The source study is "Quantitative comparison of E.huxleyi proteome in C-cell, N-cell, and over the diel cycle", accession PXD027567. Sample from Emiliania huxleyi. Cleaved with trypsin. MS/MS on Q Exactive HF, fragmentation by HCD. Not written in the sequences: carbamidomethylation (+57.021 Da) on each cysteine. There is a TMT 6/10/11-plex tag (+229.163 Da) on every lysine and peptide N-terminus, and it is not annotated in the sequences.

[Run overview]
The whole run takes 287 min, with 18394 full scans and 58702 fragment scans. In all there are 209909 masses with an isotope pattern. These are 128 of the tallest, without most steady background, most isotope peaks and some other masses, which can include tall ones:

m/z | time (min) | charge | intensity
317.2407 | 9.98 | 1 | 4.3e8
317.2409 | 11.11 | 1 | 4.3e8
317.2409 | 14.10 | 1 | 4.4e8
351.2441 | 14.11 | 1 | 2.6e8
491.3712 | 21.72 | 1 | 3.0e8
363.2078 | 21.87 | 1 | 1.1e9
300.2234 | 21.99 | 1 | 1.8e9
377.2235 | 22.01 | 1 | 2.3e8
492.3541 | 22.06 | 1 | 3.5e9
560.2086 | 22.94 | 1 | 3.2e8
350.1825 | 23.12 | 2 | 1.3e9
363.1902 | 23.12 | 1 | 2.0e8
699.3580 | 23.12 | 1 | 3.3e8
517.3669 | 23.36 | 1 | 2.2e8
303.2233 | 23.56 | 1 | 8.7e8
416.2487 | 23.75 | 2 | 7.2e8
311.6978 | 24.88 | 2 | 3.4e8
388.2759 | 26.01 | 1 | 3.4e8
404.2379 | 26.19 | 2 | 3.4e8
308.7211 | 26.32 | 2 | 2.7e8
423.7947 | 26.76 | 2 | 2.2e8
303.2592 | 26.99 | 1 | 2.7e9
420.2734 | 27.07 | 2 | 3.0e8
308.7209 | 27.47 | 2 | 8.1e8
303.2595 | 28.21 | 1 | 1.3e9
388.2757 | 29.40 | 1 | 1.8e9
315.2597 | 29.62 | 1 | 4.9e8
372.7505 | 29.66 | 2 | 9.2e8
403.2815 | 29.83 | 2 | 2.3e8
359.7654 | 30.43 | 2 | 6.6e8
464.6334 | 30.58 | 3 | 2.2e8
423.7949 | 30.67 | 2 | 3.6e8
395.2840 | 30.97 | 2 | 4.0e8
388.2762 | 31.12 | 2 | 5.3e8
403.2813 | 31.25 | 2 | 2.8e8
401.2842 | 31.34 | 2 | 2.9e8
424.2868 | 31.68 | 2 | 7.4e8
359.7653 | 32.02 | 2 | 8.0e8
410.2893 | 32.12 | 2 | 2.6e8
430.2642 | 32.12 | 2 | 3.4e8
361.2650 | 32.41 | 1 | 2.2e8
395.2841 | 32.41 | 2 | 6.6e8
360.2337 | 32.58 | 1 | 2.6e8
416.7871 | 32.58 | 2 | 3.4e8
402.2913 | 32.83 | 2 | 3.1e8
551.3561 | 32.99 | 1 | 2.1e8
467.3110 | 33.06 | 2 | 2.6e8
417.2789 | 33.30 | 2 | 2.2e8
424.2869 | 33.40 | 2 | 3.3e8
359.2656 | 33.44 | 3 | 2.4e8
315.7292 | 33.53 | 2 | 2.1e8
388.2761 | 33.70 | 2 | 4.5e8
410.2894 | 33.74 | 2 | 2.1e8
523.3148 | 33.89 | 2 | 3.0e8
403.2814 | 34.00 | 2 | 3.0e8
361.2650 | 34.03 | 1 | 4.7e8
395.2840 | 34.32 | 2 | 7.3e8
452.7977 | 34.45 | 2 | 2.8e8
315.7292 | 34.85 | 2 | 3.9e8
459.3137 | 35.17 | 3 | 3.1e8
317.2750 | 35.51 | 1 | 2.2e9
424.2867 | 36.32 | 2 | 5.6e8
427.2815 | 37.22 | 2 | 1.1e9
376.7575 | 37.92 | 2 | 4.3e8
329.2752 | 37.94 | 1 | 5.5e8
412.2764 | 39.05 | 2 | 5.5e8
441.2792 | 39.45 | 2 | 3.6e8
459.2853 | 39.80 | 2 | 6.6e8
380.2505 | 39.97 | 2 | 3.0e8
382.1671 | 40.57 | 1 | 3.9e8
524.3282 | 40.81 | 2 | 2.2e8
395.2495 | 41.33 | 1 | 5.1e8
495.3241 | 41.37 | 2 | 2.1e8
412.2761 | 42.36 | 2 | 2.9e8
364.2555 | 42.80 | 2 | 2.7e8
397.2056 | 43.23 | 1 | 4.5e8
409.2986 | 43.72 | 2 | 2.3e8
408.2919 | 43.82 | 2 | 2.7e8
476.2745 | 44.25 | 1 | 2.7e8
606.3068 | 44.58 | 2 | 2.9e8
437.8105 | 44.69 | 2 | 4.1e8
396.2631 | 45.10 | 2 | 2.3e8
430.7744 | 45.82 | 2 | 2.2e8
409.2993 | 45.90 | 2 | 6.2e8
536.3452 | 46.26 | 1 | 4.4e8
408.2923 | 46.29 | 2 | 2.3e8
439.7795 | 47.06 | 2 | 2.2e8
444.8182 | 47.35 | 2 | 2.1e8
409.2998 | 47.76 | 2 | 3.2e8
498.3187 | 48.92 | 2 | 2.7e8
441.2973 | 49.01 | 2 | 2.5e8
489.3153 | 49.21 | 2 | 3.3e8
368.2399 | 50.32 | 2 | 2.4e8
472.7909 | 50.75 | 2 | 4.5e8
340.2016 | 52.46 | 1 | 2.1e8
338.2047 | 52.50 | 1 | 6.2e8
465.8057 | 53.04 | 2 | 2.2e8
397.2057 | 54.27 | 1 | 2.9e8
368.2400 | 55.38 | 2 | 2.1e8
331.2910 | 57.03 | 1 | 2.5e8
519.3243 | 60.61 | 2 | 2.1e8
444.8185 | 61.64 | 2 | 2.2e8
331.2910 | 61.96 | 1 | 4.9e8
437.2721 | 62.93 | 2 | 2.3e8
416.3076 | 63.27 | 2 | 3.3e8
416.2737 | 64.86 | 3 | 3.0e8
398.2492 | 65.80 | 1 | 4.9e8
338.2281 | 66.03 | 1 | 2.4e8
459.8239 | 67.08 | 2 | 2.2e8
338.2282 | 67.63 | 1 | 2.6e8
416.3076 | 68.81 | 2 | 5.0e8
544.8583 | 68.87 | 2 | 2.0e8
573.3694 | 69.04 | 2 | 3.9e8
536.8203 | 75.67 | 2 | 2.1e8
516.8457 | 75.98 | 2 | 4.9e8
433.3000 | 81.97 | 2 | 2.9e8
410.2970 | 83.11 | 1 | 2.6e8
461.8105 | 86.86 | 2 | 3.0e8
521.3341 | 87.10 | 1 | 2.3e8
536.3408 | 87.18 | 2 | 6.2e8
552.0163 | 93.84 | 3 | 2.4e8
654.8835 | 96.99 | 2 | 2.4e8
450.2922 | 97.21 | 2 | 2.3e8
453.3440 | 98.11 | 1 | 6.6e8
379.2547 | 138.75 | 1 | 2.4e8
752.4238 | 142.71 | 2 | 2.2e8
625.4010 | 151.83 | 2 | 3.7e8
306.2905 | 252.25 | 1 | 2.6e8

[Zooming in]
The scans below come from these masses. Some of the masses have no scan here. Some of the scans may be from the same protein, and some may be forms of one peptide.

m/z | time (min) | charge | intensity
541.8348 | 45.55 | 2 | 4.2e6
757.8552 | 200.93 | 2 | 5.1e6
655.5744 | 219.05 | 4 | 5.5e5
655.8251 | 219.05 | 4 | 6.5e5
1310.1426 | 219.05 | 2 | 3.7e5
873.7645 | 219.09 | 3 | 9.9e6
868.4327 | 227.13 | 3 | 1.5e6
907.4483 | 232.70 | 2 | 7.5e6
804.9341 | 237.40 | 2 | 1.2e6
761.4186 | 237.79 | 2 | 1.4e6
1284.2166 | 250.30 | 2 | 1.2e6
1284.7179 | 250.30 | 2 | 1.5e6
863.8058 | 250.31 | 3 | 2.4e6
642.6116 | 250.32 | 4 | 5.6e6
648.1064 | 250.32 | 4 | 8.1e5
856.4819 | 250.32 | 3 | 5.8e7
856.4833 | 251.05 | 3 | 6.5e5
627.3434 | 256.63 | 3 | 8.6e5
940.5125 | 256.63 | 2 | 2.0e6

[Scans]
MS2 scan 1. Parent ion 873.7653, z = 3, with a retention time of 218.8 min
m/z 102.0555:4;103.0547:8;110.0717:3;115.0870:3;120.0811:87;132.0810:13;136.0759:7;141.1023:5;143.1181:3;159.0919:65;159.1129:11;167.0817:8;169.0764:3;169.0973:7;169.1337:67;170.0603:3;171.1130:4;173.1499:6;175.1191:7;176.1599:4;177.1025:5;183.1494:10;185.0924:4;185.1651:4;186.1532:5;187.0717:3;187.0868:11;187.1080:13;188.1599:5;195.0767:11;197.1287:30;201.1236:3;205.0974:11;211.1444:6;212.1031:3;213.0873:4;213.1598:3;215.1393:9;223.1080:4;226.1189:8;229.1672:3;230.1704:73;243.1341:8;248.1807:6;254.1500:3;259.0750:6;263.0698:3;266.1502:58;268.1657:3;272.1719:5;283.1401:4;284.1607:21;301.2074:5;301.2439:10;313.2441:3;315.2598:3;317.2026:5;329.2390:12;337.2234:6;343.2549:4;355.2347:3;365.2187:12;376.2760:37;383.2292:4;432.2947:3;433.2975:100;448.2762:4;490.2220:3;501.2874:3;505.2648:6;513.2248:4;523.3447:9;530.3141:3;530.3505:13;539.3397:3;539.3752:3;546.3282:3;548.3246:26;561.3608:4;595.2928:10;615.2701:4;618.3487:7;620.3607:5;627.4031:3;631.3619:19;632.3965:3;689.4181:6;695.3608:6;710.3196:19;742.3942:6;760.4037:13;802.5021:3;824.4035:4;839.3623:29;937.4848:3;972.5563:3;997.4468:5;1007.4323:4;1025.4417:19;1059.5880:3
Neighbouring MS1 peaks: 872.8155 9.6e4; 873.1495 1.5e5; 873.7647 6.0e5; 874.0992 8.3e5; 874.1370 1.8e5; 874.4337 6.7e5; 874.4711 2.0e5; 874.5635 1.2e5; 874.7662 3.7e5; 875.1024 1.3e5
Peaks accounted for: 376.2760 is y1 +K, 433.2975 is y2 +G, 548.3246 is y3 +D, 695.3608 is y4 +M(+15.99), 824.4035 is y5 +E, 937.4848 is y6 +L, 317.2026 is b1 +S, 595.2928 is b3 +YD, 710.3196 is b4 +D, 839.3623 is b5 +E, 1025.4417 is b6 +W, 530.3141 is y3-H2O, 266.1502 is y3-NH3(2+), 631.3619 is y4-CH4SO, 760.4037 is y5-CH4SO, 972.5563 is y7-CH4SO, 1059.5880 is y8-CH4SO, 1007.4323 is b6-H2O, 997.4468 is a6, 141.1023 is internal AP-CO, 159.1129 is internal VS-CO, 169.0973 is internal AP, 169.1337 is internal PV-CO, 177.1025 is internal FG-CO, 185.1651 is internal VL-CO, 187.1080 is internal VS, 197.1287 is internal PV, 205.0974 is internal FG, 213.1598 is internal VL, 215.1393 is internal LE-CO, 226.1189 is internal GAP, 243.1341 is internal LE, 263.0698 is internal M(+15.99)D, 268.1657 is internal APV, 284.1607 is internal PVS, 383.2292 is internal PVSV, 102.0555 is E immonium, 120.0811 is F immonium, 136.0759 is Y immonium, 159.0919 is W immonium, 230.1704 is intact tag
Candidate: SYDDEWFGAPVSVLEM(+15.99)DGK, high
Protein: Phosphoribulokinase, chloroplastic (EMIHUDRAFT_432636, R1E1E6)

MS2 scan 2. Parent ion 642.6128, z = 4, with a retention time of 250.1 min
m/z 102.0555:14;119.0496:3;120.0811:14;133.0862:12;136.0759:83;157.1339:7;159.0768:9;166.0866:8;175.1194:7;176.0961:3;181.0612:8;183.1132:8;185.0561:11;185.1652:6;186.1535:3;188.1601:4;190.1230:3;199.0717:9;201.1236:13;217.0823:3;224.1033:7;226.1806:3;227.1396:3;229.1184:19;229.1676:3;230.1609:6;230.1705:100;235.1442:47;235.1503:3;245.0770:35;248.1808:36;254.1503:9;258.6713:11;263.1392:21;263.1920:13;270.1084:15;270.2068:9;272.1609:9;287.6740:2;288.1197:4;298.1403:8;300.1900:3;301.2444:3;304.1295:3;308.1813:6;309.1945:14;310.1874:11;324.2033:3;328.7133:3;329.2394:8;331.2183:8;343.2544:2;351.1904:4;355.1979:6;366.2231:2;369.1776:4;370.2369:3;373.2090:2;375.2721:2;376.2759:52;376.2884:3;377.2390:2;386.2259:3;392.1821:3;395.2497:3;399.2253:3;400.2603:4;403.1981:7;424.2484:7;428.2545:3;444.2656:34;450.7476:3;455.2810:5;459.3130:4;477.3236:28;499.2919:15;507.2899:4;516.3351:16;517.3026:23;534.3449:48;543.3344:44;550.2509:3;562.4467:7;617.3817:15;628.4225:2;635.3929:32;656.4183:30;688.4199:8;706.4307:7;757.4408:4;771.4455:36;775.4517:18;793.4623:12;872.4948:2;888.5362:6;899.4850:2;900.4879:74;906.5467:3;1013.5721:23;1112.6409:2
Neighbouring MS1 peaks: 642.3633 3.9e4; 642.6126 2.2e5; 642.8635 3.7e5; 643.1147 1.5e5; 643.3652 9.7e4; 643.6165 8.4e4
Peaks accounted for: 376.2759 is y1 +K, 477.3236 is y2 +T, 534.3449 is y3 +G, 635.3929 is y4 +T, 706.4307 is y5 +A, 793.4623 is y6 +S, 906.5467 is y7 +I, 329.2394 is b1 +V, 444.2656 is b2 +D, 543.3344 is b3 +V, 656.4183 is b4 +L, 771.4455 is b5 +D, 900.4879 is b6 +E, 1013.5721 is b7 +L, 1112.6409 is b8 +V, 459.3130 is y2-H2O, 230.1609 is y2-H2O(2+), 516.3351 is y3-H2O, 258.6713 is y3-H2O(2+), 617.3817 is y4-H2O, 309.1945 is y4-H2O(2+), 688.4199 is y5-H2O, 775.4517 is y6-H2O, 888.5362 is y7-H2O, 301.2444 is a1, 628.4225 is a4, 872.4948 is a6, 159.0768 is internal SA, 183.1132 is internal IS-H2O, 199.0717 is internal ES-H2O, 201.1236 is internal IS, 217.0823 is internal ES, 229.1184 is internal LD, 235.1442 is internal VY-CO, 245.0770 is internal DE, 254.1503 is internal SAI-H2O, 263.1392 is internal VY, 270.1084 is internal ESA-H2O, 272.1609 is internal SAI, 288.1197 is internal ESA, 373.2090 is internal ISAT, 392.1821 is internal YVE, 102.0555 is E immonium, 136.0759 is Y immonium, 230.1705 is intact tag
Candidate: VDVLDELVYVESAISATGTK, high
Protein: Phosphoribulokinase, chloroplastic (EMIHUDRAFT_432636, R1E1E6)

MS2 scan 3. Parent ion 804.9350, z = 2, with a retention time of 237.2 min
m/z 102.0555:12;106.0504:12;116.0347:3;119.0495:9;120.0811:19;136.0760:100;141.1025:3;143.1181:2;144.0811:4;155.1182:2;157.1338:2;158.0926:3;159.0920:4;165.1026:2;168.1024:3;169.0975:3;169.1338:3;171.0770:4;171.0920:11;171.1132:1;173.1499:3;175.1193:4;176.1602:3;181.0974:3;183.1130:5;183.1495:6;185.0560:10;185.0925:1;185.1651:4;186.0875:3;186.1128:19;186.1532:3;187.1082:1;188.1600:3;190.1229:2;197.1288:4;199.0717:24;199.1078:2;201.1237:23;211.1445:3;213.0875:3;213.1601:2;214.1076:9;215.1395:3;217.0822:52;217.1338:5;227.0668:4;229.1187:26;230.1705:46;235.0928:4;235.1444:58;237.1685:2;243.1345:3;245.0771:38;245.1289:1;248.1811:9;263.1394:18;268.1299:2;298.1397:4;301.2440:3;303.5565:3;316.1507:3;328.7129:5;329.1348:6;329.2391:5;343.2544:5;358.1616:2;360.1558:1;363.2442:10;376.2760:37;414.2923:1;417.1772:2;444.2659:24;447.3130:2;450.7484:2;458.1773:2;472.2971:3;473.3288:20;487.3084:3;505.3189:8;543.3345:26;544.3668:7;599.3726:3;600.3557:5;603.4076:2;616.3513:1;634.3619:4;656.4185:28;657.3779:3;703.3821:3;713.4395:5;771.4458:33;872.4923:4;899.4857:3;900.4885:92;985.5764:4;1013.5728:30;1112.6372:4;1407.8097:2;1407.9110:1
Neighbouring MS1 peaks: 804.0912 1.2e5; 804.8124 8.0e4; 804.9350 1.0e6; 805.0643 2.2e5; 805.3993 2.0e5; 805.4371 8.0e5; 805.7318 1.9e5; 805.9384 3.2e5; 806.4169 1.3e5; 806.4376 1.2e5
Against scan 2, this peptide measures about 958.57 Da lighter. Shared peaks include that scan's b1, b2, b3, b4, b5, b6, b7 and b8.
Peaks accounted for: 106.0504 is y1 +S, 235.0928 is y2 +E, 329.2391 is b1 +V, 444.2659 is b2 +D, 543.3345 is b3 +V, 656.4185 is b4 +L, 771.4458 is b5 +D, 900.4885 is b6 +E, 1013.5728 is b7 +L, 1112.6372 is b8 +V, 217.0822 is y2-H2O, 316.1507 is y3-H2O, 301.2440 is a1, 872.4923 is a6, 985.5764 is a7, 185.1651 is internal VL-CO, 201.1237 is internal LD-CO, 213.1601 is internal VL, 215.1395 is internal EL-CO, 227.0668 is internal DE-H2O, 229.1187 is internal LD, 235.1444 is internal VY-CO, 243.1345 is internal EL, 245.0771 is internal DE, 263.1394 is internal VY, 358.1616 is internal LDE, 102.0555 is E immonium, 136.0760 is Y immonium, 230.1705 is intact tag
Candidate: VDVLDELVYVES, high
Protein: Phosphoribulokinase, chloroplastic (EMIHUDRAFT_432636, R1E1E6)

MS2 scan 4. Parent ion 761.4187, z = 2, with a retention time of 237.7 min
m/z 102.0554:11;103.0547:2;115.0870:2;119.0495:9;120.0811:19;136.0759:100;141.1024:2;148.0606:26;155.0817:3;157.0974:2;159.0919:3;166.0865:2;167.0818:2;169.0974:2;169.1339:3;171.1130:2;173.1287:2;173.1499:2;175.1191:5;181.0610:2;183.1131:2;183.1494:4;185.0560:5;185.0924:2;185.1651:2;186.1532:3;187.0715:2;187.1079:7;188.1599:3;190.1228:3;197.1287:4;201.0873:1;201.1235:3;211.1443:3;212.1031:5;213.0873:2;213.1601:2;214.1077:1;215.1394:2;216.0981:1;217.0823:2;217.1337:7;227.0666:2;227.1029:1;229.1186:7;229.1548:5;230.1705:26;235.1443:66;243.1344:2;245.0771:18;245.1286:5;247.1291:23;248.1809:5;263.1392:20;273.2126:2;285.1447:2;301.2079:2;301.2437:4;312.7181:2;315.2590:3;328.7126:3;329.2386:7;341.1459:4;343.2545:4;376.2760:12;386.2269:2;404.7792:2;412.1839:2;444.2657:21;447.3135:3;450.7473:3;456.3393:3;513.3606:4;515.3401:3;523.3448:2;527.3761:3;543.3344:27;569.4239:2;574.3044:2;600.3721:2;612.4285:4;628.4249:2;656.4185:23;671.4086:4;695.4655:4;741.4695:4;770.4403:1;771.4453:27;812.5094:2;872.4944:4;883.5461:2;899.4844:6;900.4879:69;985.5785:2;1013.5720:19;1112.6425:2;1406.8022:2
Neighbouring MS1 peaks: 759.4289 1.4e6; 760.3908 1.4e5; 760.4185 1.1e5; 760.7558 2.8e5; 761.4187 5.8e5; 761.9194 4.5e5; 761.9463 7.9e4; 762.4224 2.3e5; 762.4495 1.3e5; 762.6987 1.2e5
Against scan 3, this peptide measures about 87.03 Da lighter. Shared peaks include that scan's b1, b2, b3, b4, b5, b6, b7 and b8. Moved by the same mass: that scan's y2 to 148.0606 (y1 here).
Peaks accounted for: 148.0606 is y1 +E, 247.1291 is y2 +V, 329.2386 is b1 +V, 444.2657 is b2 +D, 543.3344 is b3 +V, 656.4185 is b4 +L, 771.4453 is b5 +D, 900.4879 is b6 +E, 1013.5720 is b7 +L, 1112.6425 is b8 +V, 229.1186 is y2-H2O, 301.2437 is a1, 515.3401 is a3, 628.4249 is a4, 872.4944 is a6, 985.5785 is a7, 185.1651 is internal VL-CO, 213.1601 is internal VL, 215.1394 is internal EL-CO, 217.0823 is internal DE-CO, 227.0666 is internal DE-H2O, 235.1443 is internal VY-CO, 243.1344 is internal EL, 245.0771 is internal DE, 263.1392 is internal VY, 102.0554 is E immonium, 136.0759 is Y immonium, 230.1705 is intact tag
Candidate: VDVLDELVYVE, high
Protein: Phosphoribulokinase, chloroplastic (EMIHUDRAFT_432636, R1E1E6)

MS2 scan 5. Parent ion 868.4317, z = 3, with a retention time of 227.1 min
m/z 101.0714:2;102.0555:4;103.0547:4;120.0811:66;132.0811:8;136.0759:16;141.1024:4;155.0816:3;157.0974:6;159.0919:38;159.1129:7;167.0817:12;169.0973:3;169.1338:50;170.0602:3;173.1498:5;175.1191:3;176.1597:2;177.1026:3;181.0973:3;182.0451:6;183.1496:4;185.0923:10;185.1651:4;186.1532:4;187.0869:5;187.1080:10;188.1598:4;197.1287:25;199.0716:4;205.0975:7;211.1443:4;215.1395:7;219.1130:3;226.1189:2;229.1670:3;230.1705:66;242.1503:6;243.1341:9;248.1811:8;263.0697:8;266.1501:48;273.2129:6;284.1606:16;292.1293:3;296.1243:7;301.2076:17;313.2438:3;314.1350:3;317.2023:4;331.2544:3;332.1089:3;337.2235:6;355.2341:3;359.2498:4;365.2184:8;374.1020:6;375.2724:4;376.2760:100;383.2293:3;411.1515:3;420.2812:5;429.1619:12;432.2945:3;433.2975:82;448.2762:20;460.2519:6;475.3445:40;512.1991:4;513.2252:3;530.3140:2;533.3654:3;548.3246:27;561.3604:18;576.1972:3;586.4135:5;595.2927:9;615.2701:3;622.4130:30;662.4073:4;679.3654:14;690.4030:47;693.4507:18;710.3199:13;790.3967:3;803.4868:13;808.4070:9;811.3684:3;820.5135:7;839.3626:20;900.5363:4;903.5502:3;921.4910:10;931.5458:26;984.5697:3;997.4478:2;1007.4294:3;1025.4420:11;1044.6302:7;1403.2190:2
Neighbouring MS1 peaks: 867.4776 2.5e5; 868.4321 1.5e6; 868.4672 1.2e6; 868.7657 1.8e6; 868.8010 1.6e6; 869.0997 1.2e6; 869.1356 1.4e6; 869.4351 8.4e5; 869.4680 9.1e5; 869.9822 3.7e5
Against scan 1, the neutral mass is about 16.00 Da lighter. Recurring here: that scan's b1, b3, b4, b5, b6, y1, y2 and y3. Shifted by that mass: scan 1's y4 to 679.3654, y5 to 808.4070, y6 to 921.4910.
Peaks accounted for: 376.2760 is y1 +K, 433.2975 is y2 +G, 548.3246 is y3 +D, 679.3654 is y4 +M, 808.4070 is y5 +E, 921.4910 is y6 +L, 317.2023 is b1 +S, 595.2927 is b3 +YD, 710.3199 is b4 +D, 839.3626 is b5 +E, 1025.4420 is b6 +W, 359.2498 is y1-NH3, 530.3140 is y3-H2O, 266.1501 is y3-NH3(2+), 790.3967 is y5-H2O, 1007.4294 is b6-H2O, 811.3684 is a5, 997.4478 is a6, 141.1024 is internal AP-CO, 159.1129 is internal VS-CO, 169.0973 is internal AP, 169.1338 is internal PV-CO, 177.1026 is internal FG-CO, 187.1080 is internal VS, 197.1287 is internal PV, 205.0975 is internal FG, 215.1395 is internal LE-CO, 226.1189 is internal GAP, 243.1341 is internal LE, 284.1606 is internal PVS, 383.2293 is internal PVSV, 102.0555 is E immonium, 120.0811 is F immonium, 136.0759 is Y immonium, 159.0919 is W immonium, 230.1705 is intact tag
Candidate: SYDDEWFGAPVSVLEMDGK, high
Protein: Phosphoribulokinase, chloroplastic (EMIHUDRAFT_432636, R1E1E6)
Likely interfering peptide: AFLELQLPSEDM(+15.99)YQAFVK/3 at m/z 868.47, with 448.2762 is b2, 475.3445 is y2, 561.3604 is b3, 622.4130 is y3, 690.4030 is b4, 693.4507 is y4, 803.4868 is b5, 931.5458 is b6, 984.5697 is y6, 1044.6302 is b7

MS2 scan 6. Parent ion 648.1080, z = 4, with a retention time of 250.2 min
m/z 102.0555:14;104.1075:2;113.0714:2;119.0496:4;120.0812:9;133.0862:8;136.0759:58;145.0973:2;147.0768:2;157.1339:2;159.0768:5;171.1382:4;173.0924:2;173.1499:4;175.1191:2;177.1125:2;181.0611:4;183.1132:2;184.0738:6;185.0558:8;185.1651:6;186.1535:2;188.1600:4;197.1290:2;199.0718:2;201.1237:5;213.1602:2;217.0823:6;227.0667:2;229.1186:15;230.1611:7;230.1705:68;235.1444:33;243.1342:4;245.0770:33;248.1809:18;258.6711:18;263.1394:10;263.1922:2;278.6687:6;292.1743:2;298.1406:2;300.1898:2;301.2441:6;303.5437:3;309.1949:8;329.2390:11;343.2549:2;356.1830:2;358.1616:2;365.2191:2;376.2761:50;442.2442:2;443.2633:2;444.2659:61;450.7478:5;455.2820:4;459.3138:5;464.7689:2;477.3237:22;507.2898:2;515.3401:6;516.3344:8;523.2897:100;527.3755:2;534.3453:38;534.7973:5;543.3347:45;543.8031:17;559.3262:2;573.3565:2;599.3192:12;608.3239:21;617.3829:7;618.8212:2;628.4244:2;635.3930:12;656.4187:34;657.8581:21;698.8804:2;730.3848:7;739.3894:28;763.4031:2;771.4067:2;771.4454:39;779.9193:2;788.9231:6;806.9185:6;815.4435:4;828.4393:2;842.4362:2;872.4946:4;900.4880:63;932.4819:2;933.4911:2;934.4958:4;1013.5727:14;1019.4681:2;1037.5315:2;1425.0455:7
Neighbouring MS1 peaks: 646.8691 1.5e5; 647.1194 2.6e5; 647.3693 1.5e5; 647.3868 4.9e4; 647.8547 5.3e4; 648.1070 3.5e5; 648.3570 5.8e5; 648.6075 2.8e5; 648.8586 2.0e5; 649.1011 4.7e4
Peaks accounted for: nothing assigned
Candidate: unidentified

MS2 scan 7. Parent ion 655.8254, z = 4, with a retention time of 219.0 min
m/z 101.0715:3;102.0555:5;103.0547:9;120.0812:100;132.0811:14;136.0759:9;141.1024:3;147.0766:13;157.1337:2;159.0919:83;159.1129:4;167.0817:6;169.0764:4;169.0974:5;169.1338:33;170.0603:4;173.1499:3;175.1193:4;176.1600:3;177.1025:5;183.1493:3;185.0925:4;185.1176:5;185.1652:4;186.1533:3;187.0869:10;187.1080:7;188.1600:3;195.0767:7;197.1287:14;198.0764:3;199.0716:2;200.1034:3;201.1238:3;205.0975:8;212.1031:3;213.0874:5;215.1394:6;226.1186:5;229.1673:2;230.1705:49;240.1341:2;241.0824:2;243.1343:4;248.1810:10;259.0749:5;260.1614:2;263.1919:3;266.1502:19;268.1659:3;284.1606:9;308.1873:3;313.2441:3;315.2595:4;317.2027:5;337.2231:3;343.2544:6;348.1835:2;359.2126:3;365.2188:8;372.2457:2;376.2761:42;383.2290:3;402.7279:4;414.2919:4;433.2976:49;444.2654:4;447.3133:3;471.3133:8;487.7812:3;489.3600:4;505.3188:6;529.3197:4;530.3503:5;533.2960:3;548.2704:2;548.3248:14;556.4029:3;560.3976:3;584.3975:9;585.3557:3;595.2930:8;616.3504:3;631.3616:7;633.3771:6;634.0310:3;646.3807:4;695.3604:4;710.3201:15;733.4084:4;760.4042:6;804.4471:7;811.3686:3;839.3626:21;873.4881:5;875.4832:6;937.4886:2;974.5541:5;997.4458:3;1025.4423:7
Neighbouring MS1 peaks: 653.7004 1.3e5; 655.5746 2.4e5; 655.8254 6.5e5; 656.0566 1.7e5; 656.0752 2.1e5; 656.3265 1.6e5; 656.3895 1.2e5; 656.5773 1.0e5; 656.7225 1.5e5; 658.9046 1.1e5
Peaks accounted for: 376.2761 is y1 +K, 433.2976 is y2 +G, 548.3248 is y3 +D, 695.3604 is y4 +M(+15.99), 348.1835 is y4(2+), 937.4886 is y6 +LE, 317.2027 is b1 +S, 595.2930 is b3 +YD, 710.3201 is b4 +D, 839.3626 is b5 +E, 1025.4423 is b6 +W, 266.1502 is y3-NH3(2+), 631.3616 is y4-CH4SO, 760.4042 is y5-CH4SO, 873.4881 is y6-CH4SO, 811.3686 is a5, 997.4458 is a6, 141.1024 is internal AP-CO, 159.1129 is internal VS-CO, 169.0974 is internal AP, 169.1338 is internal PV-CO, 177.1025 is internal FG-CO, 187.1080 is internal VS, 197.1287 is internal PV, 205.0975 is internal FG, 215.1394 is internal LE-CO, 226.1186 is internal GAP, 243.1343 is internal LE, 268.1659 is internal APV, 284.1606 is internal PVS, 383.2290 is internal PVSV, 102.0555 is E immonium, 120.0812 is F immonium, 136.0759 is Y immonium, 159.0919 is W immonium, 230.1705 is intact tag
Candidate: SYDDEWFGAPVSVLEM(+15.99)DGK picked at isotope +1, high
Protein: Phosphoribulokinase, chloroplastic (EMIHUDRAFT_432636, R1E1E6)

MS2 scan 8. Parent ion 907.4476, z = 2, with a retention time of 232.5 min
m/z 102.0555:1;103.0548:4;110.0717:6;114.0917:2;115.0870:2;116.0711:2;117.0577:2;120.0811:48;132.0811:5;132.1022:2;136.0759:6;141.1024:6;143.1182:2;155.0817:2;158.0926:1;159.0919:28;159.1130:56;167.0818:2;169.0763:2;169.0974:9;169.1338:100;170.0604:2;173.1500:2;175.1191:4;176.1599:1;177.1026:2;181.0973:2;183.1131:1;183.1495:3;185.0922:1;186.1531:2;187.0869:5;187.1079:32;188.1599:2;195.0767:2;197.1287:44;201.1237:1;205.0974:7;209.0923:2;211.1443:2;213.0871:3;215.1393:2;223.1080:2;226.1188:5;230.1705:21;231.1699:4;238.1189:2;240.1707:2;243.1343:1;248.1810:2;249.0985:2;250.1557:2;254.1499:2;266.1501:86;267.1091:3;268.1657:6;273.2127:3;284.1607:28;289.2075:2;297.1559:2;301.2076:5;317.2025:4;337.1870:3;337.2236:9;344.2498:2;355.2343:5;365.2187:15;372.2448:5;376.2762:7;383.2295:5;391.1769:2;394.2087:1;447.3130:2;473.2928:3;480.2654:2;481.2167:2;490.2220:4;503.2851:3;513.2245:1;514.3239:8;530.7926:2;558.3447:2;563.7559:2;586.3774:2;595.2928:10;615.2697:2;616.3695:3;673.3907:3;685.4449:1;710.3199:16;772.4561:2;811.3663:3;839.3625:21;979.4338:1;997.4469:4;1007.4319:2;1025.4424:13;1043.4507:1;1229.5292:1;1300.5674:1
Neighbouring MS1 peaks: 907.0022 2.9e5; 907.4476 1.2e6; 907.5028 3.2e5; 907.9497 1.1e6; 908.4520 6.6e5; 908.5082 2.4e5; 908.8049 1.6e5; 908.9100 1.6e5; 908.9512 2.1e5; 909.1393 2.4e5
Compared with scan 5, this peptide measures about 789.39 Da lighter. Recurring here: scan 5's b1, b3, b4, b5 and b6. Shifted by that mass: scan 5's y6 to 132.1022 (y1 here).
Peaks accounted for: 132.1022 is y1 +L, 231.1699 is y2 +V, 514.3239 is y5 +PVS, 317.2025 is b1 +S, 480.2654 is b2 +Y, 595.2928 is b3 +D, 710.3199 is b4 +D, 839.3625 is b5 +E, 1025.4424 is b6 +W, 1229.5292 is b8 +FG, 1300.5674 is b9 +A, 114.0917 is y1-H2O, 1007.4319 is b6-H2O, 289.2075 is a1, 811.3663 is a5, 997.4469 is a6, 226.1188 is internal GAP, 266.1501 is internal PVS-H2O, 268.1657 is internal APV, 284.1607 is internal PVS, 383.2295 is internal PVSV, 391.1769 is internal WFG, 102.0555 is E immonium, 120.0811 is F immonium, 136.0759 is Y immonium, 159.0919 is W immonium, 230.1705 is intact tag
Candidate: SYDDEWFGAPVSVL, fairly high
Protein: Phosphoribulokinase, chloroplastic (EMIHUDRAFT_432636, R1E1E6)

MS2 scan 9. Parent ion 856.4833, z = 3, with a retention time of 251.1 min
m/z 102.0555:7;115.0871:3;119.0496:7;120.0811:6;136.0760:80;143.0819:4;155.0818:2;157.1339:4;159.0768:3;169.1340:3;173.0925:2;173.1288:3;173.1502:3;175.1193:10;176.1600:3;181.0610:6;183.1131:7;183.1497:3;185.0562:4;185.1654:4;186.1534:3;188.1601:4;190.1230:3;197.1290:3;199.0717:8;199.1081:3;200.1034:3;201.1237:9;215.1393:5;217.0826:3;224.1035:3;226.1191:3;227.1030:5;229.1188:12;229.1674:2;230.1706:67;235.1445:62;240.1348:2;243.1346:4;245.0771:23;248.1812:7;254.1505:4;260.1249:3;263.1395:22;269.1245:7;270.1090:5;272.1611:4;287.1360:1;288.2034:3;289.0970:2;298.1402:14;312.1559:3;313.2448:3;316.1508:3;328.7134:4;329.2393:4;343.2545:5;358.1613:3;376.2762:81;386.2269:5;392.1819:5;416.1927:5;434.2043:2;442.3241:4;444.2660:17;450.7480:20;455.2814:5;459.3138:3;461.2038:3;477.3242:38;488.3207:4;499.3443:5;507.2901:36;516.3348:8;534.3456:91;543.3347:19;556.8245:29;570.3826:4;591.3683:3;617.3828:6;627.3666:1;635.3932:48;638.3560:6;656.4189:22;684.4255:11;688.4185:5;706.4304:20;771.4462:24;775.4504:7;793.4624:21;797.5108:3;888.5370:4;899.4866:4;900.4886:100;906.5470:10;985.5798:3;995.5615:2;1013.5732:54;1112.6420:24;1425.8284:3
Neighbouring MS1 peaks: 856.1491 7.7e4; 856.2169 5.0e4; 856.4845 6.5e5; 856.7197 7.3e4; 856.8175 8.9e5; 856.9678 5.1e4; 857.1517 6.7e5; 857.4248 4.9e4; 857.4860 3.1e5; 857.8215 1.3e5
Same neutral mass as scan 2, in a different charge state. Recurring here: scan 2's b8, y1, y2, y3, y4, y5, y6 and y7.
Peaks accounted for: 376.2762 is y1 +K, 477.3242 is y2 +T, 534.3456 is y3 +G, 635.3932 is y4 +T, 706.4304 is y5 +A, 793.4624 is y6 +S, 906.5470 is y7 +I, 329.2393 is b1 +V, 444.2660 is b2 +D, 543.3347 is b3 +V, 656.4189 is b4 +L, 771.4462 is b5 +D, 900.4886 is b6 +E, 1013.5732 is b7 +L, 1112.6420 is b8 +V, 459.3138 is y2-H2O, 516.3348 is y3-H2O, 617.3828 is y4-H2O, 688.4185 is y5-H2O, 775.4504 is y6-H2O, 888.5370 is y7-H2O, 638.3560 is y11-NH3(2+), 995.5615 is b7-H2O, 985.5798 is a7, 155.0818 is internal AT-H2O, 159.0768 is internal SA, 173.0925 is internal AT, 173.1288 is internal IS-CO, 183.1131 is internal IS-H2O, 199.0717 is internal ES-H2O, 201.1237 is internal IS, 215.1393 is internal EL-CO, 217.0826 is internal ES, 229.1188 is internal LD, 235.1445 is internal VY-CO, 243.1346 is internal EL, 245.0771 is internal DE, 254.1505 is internal SAI-H2O, 260.1249 is internal SAT, 263.1395 is internal VY, 272.1611 is internal SAI, 298.1402 is internal VES-H2O, 316.1508 is internal VES, 358.1613 is internal LDE, 392.1819 is internal YVE, 102.0555 is E immonium, 136.0760 is Y immonium, 230.1706 is intact tag
Candidate: VDVLDELVYVESAISATGTK, high
Protein: Phosphoribulokinase, chloroplastic (EMIHUDRAFT_432636, R1E1E6)

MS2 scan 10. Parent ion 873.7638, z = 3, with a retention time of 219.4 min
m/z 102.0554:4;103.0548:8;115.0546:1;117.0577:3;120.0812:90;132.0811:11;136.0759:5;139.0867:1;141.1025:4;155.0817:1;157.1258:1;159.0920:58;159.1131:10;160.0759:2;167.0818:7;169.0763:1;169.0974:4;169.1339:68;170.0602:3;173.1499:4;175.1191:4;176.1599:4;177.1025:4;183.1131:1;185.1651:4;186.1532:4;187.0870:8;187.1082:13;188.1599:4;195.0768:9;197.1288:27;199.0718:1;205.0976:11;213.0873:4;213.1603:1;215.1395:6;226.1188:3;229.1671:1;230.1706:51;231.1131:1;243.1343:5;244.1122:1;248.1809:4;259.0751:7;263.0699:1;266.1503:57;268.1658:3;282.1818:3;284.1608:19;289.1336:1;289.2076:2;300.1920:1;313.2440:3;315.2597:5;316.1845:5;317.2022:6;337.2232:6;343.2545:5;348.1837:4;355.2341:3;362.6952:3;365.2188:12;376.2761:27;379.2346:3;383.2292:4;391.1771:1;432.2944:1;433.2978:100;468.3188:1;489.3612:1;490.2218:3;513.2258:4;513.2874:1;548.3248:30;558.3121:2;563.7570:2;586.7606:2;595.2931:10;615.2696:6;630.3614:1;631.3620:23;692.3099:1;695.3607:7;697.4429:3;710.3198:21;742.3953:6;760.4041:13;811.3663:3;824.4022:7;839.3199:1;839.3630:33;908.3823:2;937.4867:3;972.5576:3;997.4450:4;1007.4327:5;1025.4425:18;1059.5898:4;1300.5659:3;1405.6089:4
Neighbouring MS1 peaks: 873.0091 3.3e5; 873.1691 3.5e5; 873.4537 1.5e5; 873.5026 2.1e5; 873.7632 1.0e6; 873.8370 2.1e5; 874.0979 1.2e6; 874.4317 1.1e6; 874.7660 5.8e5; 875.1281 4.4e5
Same precursor as scan 1. The peaks in common include that scan's b5, b6, y1, y2, y3, y4, y5 and y6.
Peaks accounted for: 376.2761 is y1 +K, 433.2978 is y2 +G, 548.3248 is y3 +D, 695.3607 is y4 +M(+15.99), 348.1837 is y4(2+), 824.4022 is y5 +E, 937.4867 is y6 +L, 317.2022 is b1 +S, 595.2931 is b3 +YD, 710.3198 is b4 +D, 839.3630 is b5 +E, 1025.4425 is b6 +W, 1300.5659 is b9 +FGA, 266.1503 is y3-NH3(2+), 631.3620 is y4-CH4SO, 316.1845 is y4-CH4SO(2+), 760.4041 is y5-CH4SO, 972.5576 is y7-CH4SO, 1059.5898 is y8-CH4SO, 692.3099 is b4-H2O, 1007.4327 is b6-H2O, 289.2076 is a1, 811.3663 is a5, 997.4450 is a6, 141.1025 is internal AP-CO, 159.1131 is internal VS-CO, 169.0974 is internal AP, 169.1339 is internal PV-CO, 177.1025 is internal FG-CO, 185.1651 is internal VL-CO, 187.1082 is internal VS, 197.1288 is internal PV, 205.0976 is internal FG, 213.1603 is internal VL, 215.1395 is internal LE-CO, 226.1188 is internal GAP, 243.1343 is internal LE, 263.0699 is internal M(+15.99)D, 268.1658 is internal APV, 282.1818 is internal SVL-H2O, 284.1608 is internal PVS, 300.1920 is internal SVL, 383.2292 is internal PVSV, 391.1771 is internal WFG, 102.0554 is E immonium, 120.0812 is F immonium, 136.0759 is Y immonium, 159.0920 is W immonium, 230.1706 is intact tag
Candidate: SYDDEWFGAPVSVLEM(+15.99)DGK, high
Protein: Phosphoribulokinase, chloroplastic (EMIHUDRAFT_432636, R1E1E6)

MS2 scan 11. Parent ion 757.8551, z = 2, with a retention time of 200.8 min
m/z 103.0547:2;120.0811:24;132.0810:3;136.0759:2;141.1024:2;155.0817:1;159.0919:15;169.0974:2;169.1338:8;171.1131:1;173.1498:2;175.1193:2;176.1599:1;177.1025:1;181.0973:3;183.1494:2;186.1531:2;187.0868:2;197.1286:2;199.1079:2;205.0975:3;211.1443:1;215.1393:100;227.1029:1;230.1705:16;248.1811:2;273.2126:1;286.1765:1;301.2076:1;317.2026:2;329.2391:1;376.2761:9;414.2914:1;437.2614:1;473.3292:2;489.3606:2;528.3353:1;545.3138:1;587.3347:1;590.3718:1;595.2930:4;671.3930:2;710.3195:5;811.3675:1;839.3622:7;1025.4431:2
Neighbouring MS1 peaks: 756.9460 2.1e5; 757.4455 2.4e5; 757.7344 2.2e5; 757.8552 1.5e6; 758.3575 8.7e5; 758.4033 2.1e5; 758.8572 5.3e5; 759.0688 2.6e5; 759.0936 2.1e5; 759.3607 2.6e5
Against scan 8, this peptide measures about 299.18 Da lighter. Shared peaks include that scan's b1, b3, b4, b5 and b6. Shifted by that mass: scan 8's y5 to 215.1393 (y2 here).
Peaks accounted for: 215.1393 is y2 +PV, 286.1765 is y3 +A, 317.2026 is b1 +S, 595.2930 is b3 +YD, 710.3195 is b4 +D, 839.3622 is b5 +E, 1025.4431 is b6 +W, 197.1286 is y2-H2O, 811.3675 is a5, 141.1024 is internal AP-CO, 169.0974 is internal AP, 177.1025 is internal FG-CO, 205.0975 is internal FG, 120.0811 is F immonium, 136.0759 is Y immonium, 159.0919 is W immonium, 230.1705 is intact tag
Candidate: SYDDEWFGAPV, high
Protein: Phosphoribulokinase, chloroplastic (EMIHUDRAFT_432636, R1E1E6)

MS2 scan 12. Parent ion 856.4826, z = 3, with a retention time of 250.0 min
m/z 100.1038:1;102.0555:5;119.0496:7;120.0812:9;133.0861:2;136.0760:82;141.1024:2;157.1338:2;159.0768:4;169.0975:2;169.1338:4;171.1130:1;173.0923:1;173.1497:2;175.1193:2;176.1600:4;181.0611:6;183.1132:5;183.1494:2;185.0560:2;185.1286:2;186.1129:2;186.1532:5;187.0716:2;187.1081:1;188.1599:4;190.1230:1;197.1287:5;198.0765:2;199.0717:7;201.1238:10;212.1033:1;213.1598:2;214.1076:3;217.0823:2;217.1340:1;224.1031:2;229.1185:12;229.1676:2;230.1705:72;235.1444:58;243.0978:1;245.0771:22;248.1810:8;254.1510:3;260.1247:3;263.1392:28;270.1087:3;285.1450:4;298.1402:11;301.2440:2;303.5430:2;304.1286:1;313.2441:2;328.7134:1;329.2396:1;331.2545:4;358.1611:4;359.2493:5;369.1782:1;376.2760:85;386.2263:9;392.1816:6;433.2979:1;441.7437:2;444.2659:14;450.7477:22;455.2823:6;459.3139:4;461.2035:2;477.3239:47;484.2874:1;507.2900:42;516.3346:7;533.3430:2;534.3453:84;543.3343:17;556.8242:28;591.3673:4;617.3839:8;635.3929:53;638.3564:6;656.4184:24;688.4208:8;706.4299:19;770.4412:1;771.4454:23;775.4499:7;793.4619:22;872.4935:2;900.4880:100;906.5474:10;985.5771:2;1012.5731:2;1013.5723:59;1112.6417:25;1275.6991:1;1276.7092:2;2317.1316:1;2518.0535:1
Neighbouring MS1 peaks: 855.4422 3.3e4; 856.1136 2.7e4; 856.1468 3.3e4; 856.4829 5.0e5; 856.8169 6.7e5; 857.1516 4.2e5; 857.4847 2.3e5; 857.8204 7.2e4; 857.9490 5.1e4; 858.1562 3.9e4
Same precursor as scan 9. Recurring here: that scan's b8, y1, y2, y3, y4, y5, y6 and y7.
Peaks accounted for: 376.2760 is y1 +K, 477.3239 is y2 +T, 534.3453 is y3 +G, 635.3929 is y4 +T, 706.4299 is y5 +A, 793.4619 is y6 +S, 906.5474 is y7 +I, 329.2396 is b1 +V, 444.2659 is b2 +D, 543.3343 is b3 +V, 656.4184 is b4 +L, 771.4454 is b5 +D, 900.4880 is b6 +E, 1013.5723 is b7 +L, 1112.6417 is b8 +V, 1275.6991 is b9 +Y, 359.2493 is y1-NH3, 459.3139 is y2-H2O, 516.3346 is y3-H2O, 617.3839 is y4-H2O, 688.4208 is y5-H2O, 775.4499 is y6-H2O, 638.3564 is y11-NH3(2+), 301.2440 is a1, 872.4935 is a6, 985.5771 is a7, 157.1338 is internal AI-CO, 159.0768 is internal SA, 173.0923 is internal AT, 183.1132 is internal IS-H2O, 185.1286 is internal AI, 199.0717 is internal ES-H2O, 201.1238 is internal IS, 213.1598 is internal VL, 217.0823 is internal ES, 229.1185 is internal LD, 235.1444 is internal VY-CO, 245.0771 is internal DE, 260.1247 is internal SAT, 263.1392 is internal VY, 358.1611 is internal LDE, 392.1816 is internal YVE, 102.0555 is E immonium, 136.0760 is Y immonium, 230.1705 is intact tag, 1276.7092 is b9+i
Candidate: VDVLDELVYVESAISATGTK, high
Protein: Phosphoribulokinase, chloroplastic (EMIHUDRAFT_432636, R1E1E6)

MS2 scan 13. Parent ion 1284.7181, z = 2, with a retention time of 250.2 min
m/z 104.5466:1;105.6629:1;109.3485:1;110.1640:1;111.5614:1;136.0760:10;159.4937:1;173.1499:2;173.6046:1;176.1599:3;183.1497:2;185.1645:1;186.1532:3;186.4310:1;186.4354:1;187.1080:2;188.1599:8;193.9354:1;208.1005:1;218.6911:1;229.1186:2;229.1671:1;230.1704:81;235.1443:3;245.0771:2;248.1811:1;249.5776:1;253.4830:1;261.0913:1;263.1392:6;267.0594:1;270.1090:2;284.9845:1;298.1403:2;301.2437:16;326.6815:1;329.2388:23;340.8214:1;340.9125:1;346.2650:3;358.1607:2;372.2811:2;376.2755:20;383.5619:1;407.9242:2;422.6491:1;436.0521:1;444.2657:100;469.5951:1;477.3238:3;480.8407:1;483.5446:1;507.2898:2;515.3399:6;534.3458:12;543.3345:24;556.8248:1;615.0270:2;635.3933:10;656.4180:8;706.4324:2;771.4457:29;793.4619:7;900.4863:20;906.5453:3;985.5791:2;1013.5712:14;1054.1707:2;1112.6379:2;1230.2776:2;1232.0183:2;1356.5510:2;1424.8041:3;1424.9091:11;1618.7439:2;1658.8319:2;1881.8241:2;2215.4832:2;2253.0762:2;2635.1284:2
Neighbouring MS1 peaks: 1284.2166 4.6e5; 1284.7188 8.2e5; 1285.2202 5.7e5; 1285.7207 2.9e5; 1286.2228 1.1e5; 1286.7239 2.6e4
Peaks accounted for: 376.2755 is y1 +K, 477.3238 is y2 +T, 534.3458 is y3 +G, 635.3933 is y4 +T, 706.4324 is y5 +A, 793.4619 is y6 +S, 906.5453 is y7 +I, 329.2388 is b1 +V, 444.2657 is b2 +D, 543.3345 is b3 +V, 656.4180 is b4 +L, 771.4457 is b5 +D, 900.4863 is b6 +E, 1013.5712 is b7 +L, 1112.6379 is b8 +V, 301.2437 is a1, 515.3399 is a3, 985.5791 is a7, 229.1186 is internal LD, 235.1443 is internal VY-CO, 245.0771 is internal DE, 263.1392 is internal VY, 358.1607 is internal LDE, 136.0760 is Y immonium, 230.1704 is intact tag
Candidate: VDVLDELVYVESAISATGTK picked at isotope +1, high
Protein: Phosphoribulokinase, chloroplastic (EMIHUDRAFT_432636, R1E1E6)

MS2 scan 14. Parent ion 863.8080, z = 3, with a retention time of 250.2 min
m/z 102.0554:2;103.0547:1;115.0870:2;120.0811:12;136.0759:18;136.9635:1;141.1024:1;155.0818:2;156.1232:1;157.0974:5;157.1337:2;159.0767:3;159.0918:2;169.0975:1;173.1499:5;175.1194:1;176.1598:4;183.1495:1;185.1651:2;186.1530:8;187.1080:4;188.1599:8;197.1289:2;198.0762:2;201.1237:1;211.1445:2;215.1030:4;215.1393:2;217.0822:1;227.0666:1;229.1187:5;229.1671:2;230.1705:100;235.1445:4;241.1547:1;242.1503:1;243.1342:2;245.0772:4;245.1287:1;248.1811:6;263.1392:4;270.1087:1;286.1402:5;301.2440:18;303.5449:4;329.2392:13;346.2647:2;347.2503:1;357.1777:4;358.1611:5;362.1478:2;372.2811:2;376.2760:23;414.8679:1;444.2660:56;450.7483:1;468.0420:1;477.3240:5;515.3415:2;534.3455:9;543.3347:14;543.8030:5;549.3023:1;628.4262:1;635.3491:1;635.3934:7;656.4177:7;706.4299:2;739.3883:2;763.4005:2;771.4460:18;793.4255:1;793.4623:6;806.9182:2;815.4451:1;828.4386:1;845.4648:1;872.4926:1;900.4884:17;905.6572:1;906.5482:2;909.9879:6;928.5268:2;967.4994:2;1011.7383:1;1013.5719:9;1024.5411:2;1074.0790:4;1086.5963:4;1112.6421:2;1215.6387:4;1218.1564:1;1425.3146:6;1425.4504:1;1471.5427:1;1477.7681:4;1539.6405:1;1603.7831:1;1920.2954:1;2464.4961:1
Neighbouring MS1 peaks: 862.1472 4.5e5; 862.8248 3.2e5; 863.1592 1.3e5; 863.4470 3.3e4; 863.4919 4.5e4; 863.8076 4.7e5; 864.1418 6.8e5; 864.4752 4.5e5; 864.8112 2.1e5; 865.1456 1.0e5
Peaks accounted for: nothing assigned
Candidate: no peptide assigned

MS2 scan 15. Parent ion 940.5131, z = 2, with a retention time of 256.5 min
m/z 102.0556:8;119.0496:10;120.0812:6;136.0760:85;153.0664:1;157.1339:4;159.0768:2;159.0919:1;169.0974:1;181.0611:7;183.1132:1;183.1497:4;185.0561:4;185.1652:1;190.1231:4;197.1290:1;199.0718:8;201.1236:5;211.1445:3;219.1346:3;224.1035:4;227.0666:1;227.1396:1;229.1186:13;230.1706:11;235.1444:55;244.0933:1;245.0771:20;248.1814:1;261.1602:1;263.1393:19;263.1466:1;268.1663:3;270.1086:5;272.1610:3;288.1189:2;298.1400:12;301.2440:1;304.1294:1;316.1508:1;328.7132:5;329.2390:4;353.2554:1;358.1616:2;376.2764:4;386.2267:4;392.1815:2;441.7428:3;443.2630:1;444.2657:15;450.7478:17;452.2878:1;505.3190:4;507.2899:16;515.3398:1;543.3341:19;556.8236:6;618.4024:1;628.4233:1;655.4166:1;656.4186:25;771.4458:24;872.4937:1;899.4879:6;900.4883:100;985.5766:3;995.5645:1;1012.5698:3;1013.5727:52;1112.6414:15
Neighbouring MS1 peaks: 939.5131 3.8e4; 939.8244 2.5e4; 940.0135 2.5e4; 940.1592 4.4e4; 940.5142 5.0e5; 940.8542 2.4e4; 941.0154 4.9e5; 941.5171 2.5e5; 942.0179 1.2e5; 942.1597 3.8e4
Against scan 3, the neutral mass is about 271.16 Da heavier. The peaks in common include scan 3's b1, b2, b3, b4, b5, b6, b7 and b8.
Peaks accounted for: 219.1346 is y2 +IS, 329.2390 is b1 +V, 444.2657 is b2 +D, 543.3341 is b3 +V, 656.4186 is b4 +L, 771.4458 is b5 +D, 900.4883 is b6 +E, 1013.5727 is b7 +L, 1112.6414 is b8 +V, 201.1236 is y2-H2O, 272.1610 is y3-H2O, 995.5645 is b7-H2O, 301.2440 is a1, 515.3398 is a3, 628.4233 is a4, 872.4937 is a6, 985.5766 is a7, 159.0768 is internal SA, 227.0666 is internal DE-H2O, 229.1186 is internal LD, 235.1444 is internal VY-CO, 245.0771 is internal DE, 263.1393 is internal VY, 270.1086 is internal ESA-H2O, 288.1189 is internal ESA, 298.1400 is internal VES-H2O, 316.1508 is internal VES, 358.1616 is internal LDE, 392.1815 is internal YVE, 102.0556 is E immonium, 136.0760 is Y immonium, 230.1706 is intact tag
Candidate: VDVLDELVYVESAIS, high
Protein: Phosphoribulokinase, chloroplastic (EMIHUDRAFT_432636, R1E1E6)

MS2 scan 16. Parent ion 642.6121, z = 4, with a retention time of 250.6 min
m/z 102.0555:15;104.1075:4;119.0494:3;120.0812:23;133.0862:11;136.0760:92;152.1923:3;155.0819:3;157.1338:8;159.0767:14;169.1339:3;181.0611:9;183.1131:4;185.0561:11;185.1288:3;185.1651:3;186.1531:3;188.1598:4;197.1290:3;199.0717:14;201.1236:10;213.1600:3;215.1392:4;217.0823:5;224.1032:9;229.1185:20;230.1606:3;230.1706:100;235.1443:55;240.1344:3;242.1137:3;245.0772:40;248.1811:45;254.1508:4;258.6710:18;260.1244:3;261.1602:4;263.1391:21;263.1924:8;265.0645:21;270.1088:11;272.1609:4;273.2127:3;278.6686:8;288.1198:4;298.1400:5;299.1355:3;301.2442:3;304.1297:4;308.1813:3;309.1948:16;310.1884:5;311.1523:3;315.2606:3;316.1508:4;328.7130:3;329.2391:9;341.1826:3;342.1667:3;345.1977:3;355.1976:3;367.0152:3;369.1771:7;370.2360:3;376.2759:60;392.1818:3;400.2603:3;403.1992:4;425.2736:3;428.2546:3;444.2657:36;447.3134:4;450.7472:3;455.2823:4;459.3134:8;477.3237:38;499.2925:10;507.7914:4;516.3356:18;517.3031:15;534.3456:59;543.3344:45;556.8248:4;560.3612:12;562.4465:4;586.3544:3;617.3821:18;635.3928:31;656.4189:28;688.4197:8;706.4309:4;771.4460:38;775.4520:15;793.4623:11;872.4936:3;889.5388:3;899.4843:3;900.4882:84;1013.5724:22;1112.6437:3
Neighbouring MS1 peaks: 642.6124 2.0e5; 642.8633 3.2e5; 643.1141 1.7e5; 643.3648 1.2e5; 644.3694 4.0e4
The same precursor as scan 2. Shared peaks include scan 2's b7, b8, y1, y2, y3, y4, y5 and y6.
Peaks accounted for: 376.2759 is y1 +K, 477.3237 is y2 +T, 534.3456 is y3 +G, 635.3928 is y4 +T, 706.4309 is y5 +A, 793.4623 is y6 +S, 329.2391 is b1 +V, 444.2657 is b2 +D, 543.3344 is b3 +V, 656.4189 is b4 +L, 771.4460 is b5 +D, 900.4882 is b6 +E, 1013.5724 is b7 +L, 1112.6437 is b8 +V, 459.3134 is y2-H2O, 230.1606 is y2-H2O(2+), 516.3356 is y3-H2O, 258.6710 is y3-H2O(2+), 617.3821 is y4-H2O, 309.1948 is y4-H2O(2+), 688.4197 is y5-H2O, 775.4520 is y6-H2O, 301.2442 is a1, 872.4936 is a6, 157.1338 is internal AI-CO, 159.0767 is internal SA, 183.1131 is internal IS-H2O, 185.1288 is internal AI, 185.1651 is internal VL-CO, 199.0717 is internal ES-H2O, 201.1236 is internal IS, 213.1600 is internal VL, 217.0823 is internal ES, 229.1185 is internal LD, 235.1443 is internal VY-CO, 242.1137 is internal SAT-H2O, 245.0772 is internal DE, 254.1508 is internal SAI-H2O, 260.1244 is internal SAT, 263.1391 is internal VY, 270.1088 is internal ESA-H2O, 272.1609 is internal SAI, 288.1198 is internal ESA, 298.1400 is internal VES-H2O, 316.1508 is internal VES, 392.1818 is internal YVE, 102.0555 is E immonium, 136.0760 is Y immonium, 230.1706 is intact tag
Candidate: VDVLDELVYVESAISATGTK, high
Protein: Phosphoribulokinase, chloroplastic (EMIHUDRAFT_432636, R1E1E6)

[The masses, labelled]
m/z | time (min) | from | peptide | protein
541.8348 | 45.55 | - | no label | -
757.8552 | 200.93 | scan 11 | SYDDEWFGAPV | Phosphoribulokinase, chloroplastic (R1E1E6)
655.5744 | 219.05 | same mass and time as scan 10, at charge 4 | SYDDEWFGAPVSVLEM(+15.99)DGK | Phosphoribulokinase, chloroplastic (R1E1E6)
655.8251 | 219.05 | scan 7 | SYDDEWFGAPVSVLEM(+15.99)DGK picked at isotope +1 | Phosphoribulokinase, chloroplastic (R1E1E6)
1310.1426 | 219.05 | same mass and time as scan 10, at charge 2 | SYDDEWFGAPVSVLEM(+15.99)DGK | Phosphoribulokinase, chloroplastic (R1E1E6)
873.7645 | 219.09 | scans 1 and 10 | SYDDEWFGAPVSVLEM(+15.99)DGK | Phosphoribulokinase, chloroplastic (R1E1E6)
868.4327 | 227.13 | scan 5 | SYDDEWFGAPVSVLEMDGK | Phosphoribulokinase, chloroplastic (R1E1E6)
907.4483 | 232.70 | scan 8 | SYDDEWFGAPVSVL | Phosphoribulokinase, chloroplastic (R1E1E6)
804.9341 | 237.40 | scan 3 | VDVLDELVYVES | Phosphoribulokinase, chloroplastic (R1E1E6)
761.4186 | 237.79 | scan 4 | VDVLDELVYVE | Phosphoribulokinase, chloroplastic (R1E1E6)
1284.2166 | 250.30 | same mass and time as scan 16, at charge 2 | VDVLDELVYVESAISATGTK | Phosphoribulokinase, chloroplastic (R1E1E6)
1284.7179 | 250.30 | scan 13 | VDVLDELVYVESAISATGTK picked at isotope +1 | Phosphoribulokinase, chloroplastic (R1E1E6)
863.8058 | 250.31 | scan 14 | no label | -
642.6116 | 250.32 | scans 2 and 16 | VDVLDELVYVESAISATGTK | Phosphoribulokinase, chloroplastic (R1E1E6)
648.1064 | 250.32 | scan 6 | no label | -
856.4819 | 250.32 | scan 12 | VDVLDELVYVESAISATGTK | Phosphoribulokinase, chloroplastic (R1E1E6)
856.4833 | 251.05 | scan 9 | VDVLDELVYVESAISATGTK | Phosphoribulokinase, chloroplastic (R1E1E6)
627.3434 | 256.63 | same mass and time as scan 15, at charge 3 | VDVLDELVYVESAIS | Phosphoribulokinase, chloroplastic (R1E1E6)
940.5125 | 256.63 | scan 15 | VDVLDELVYVESAIS | Phosphoribulokinase, chloroplastic (R1E1E6)

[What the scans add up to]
- Scans 1, 2, 3, 4, 5, 7, 8, 9, 10, 11, 12, 13, 15 and 16: 7 peptides of Phosphoribulokinase, chloroplastic (EMIHUDRAFT_432636, R1E1E6). These scans cover residues 293-331 of its 373 residues.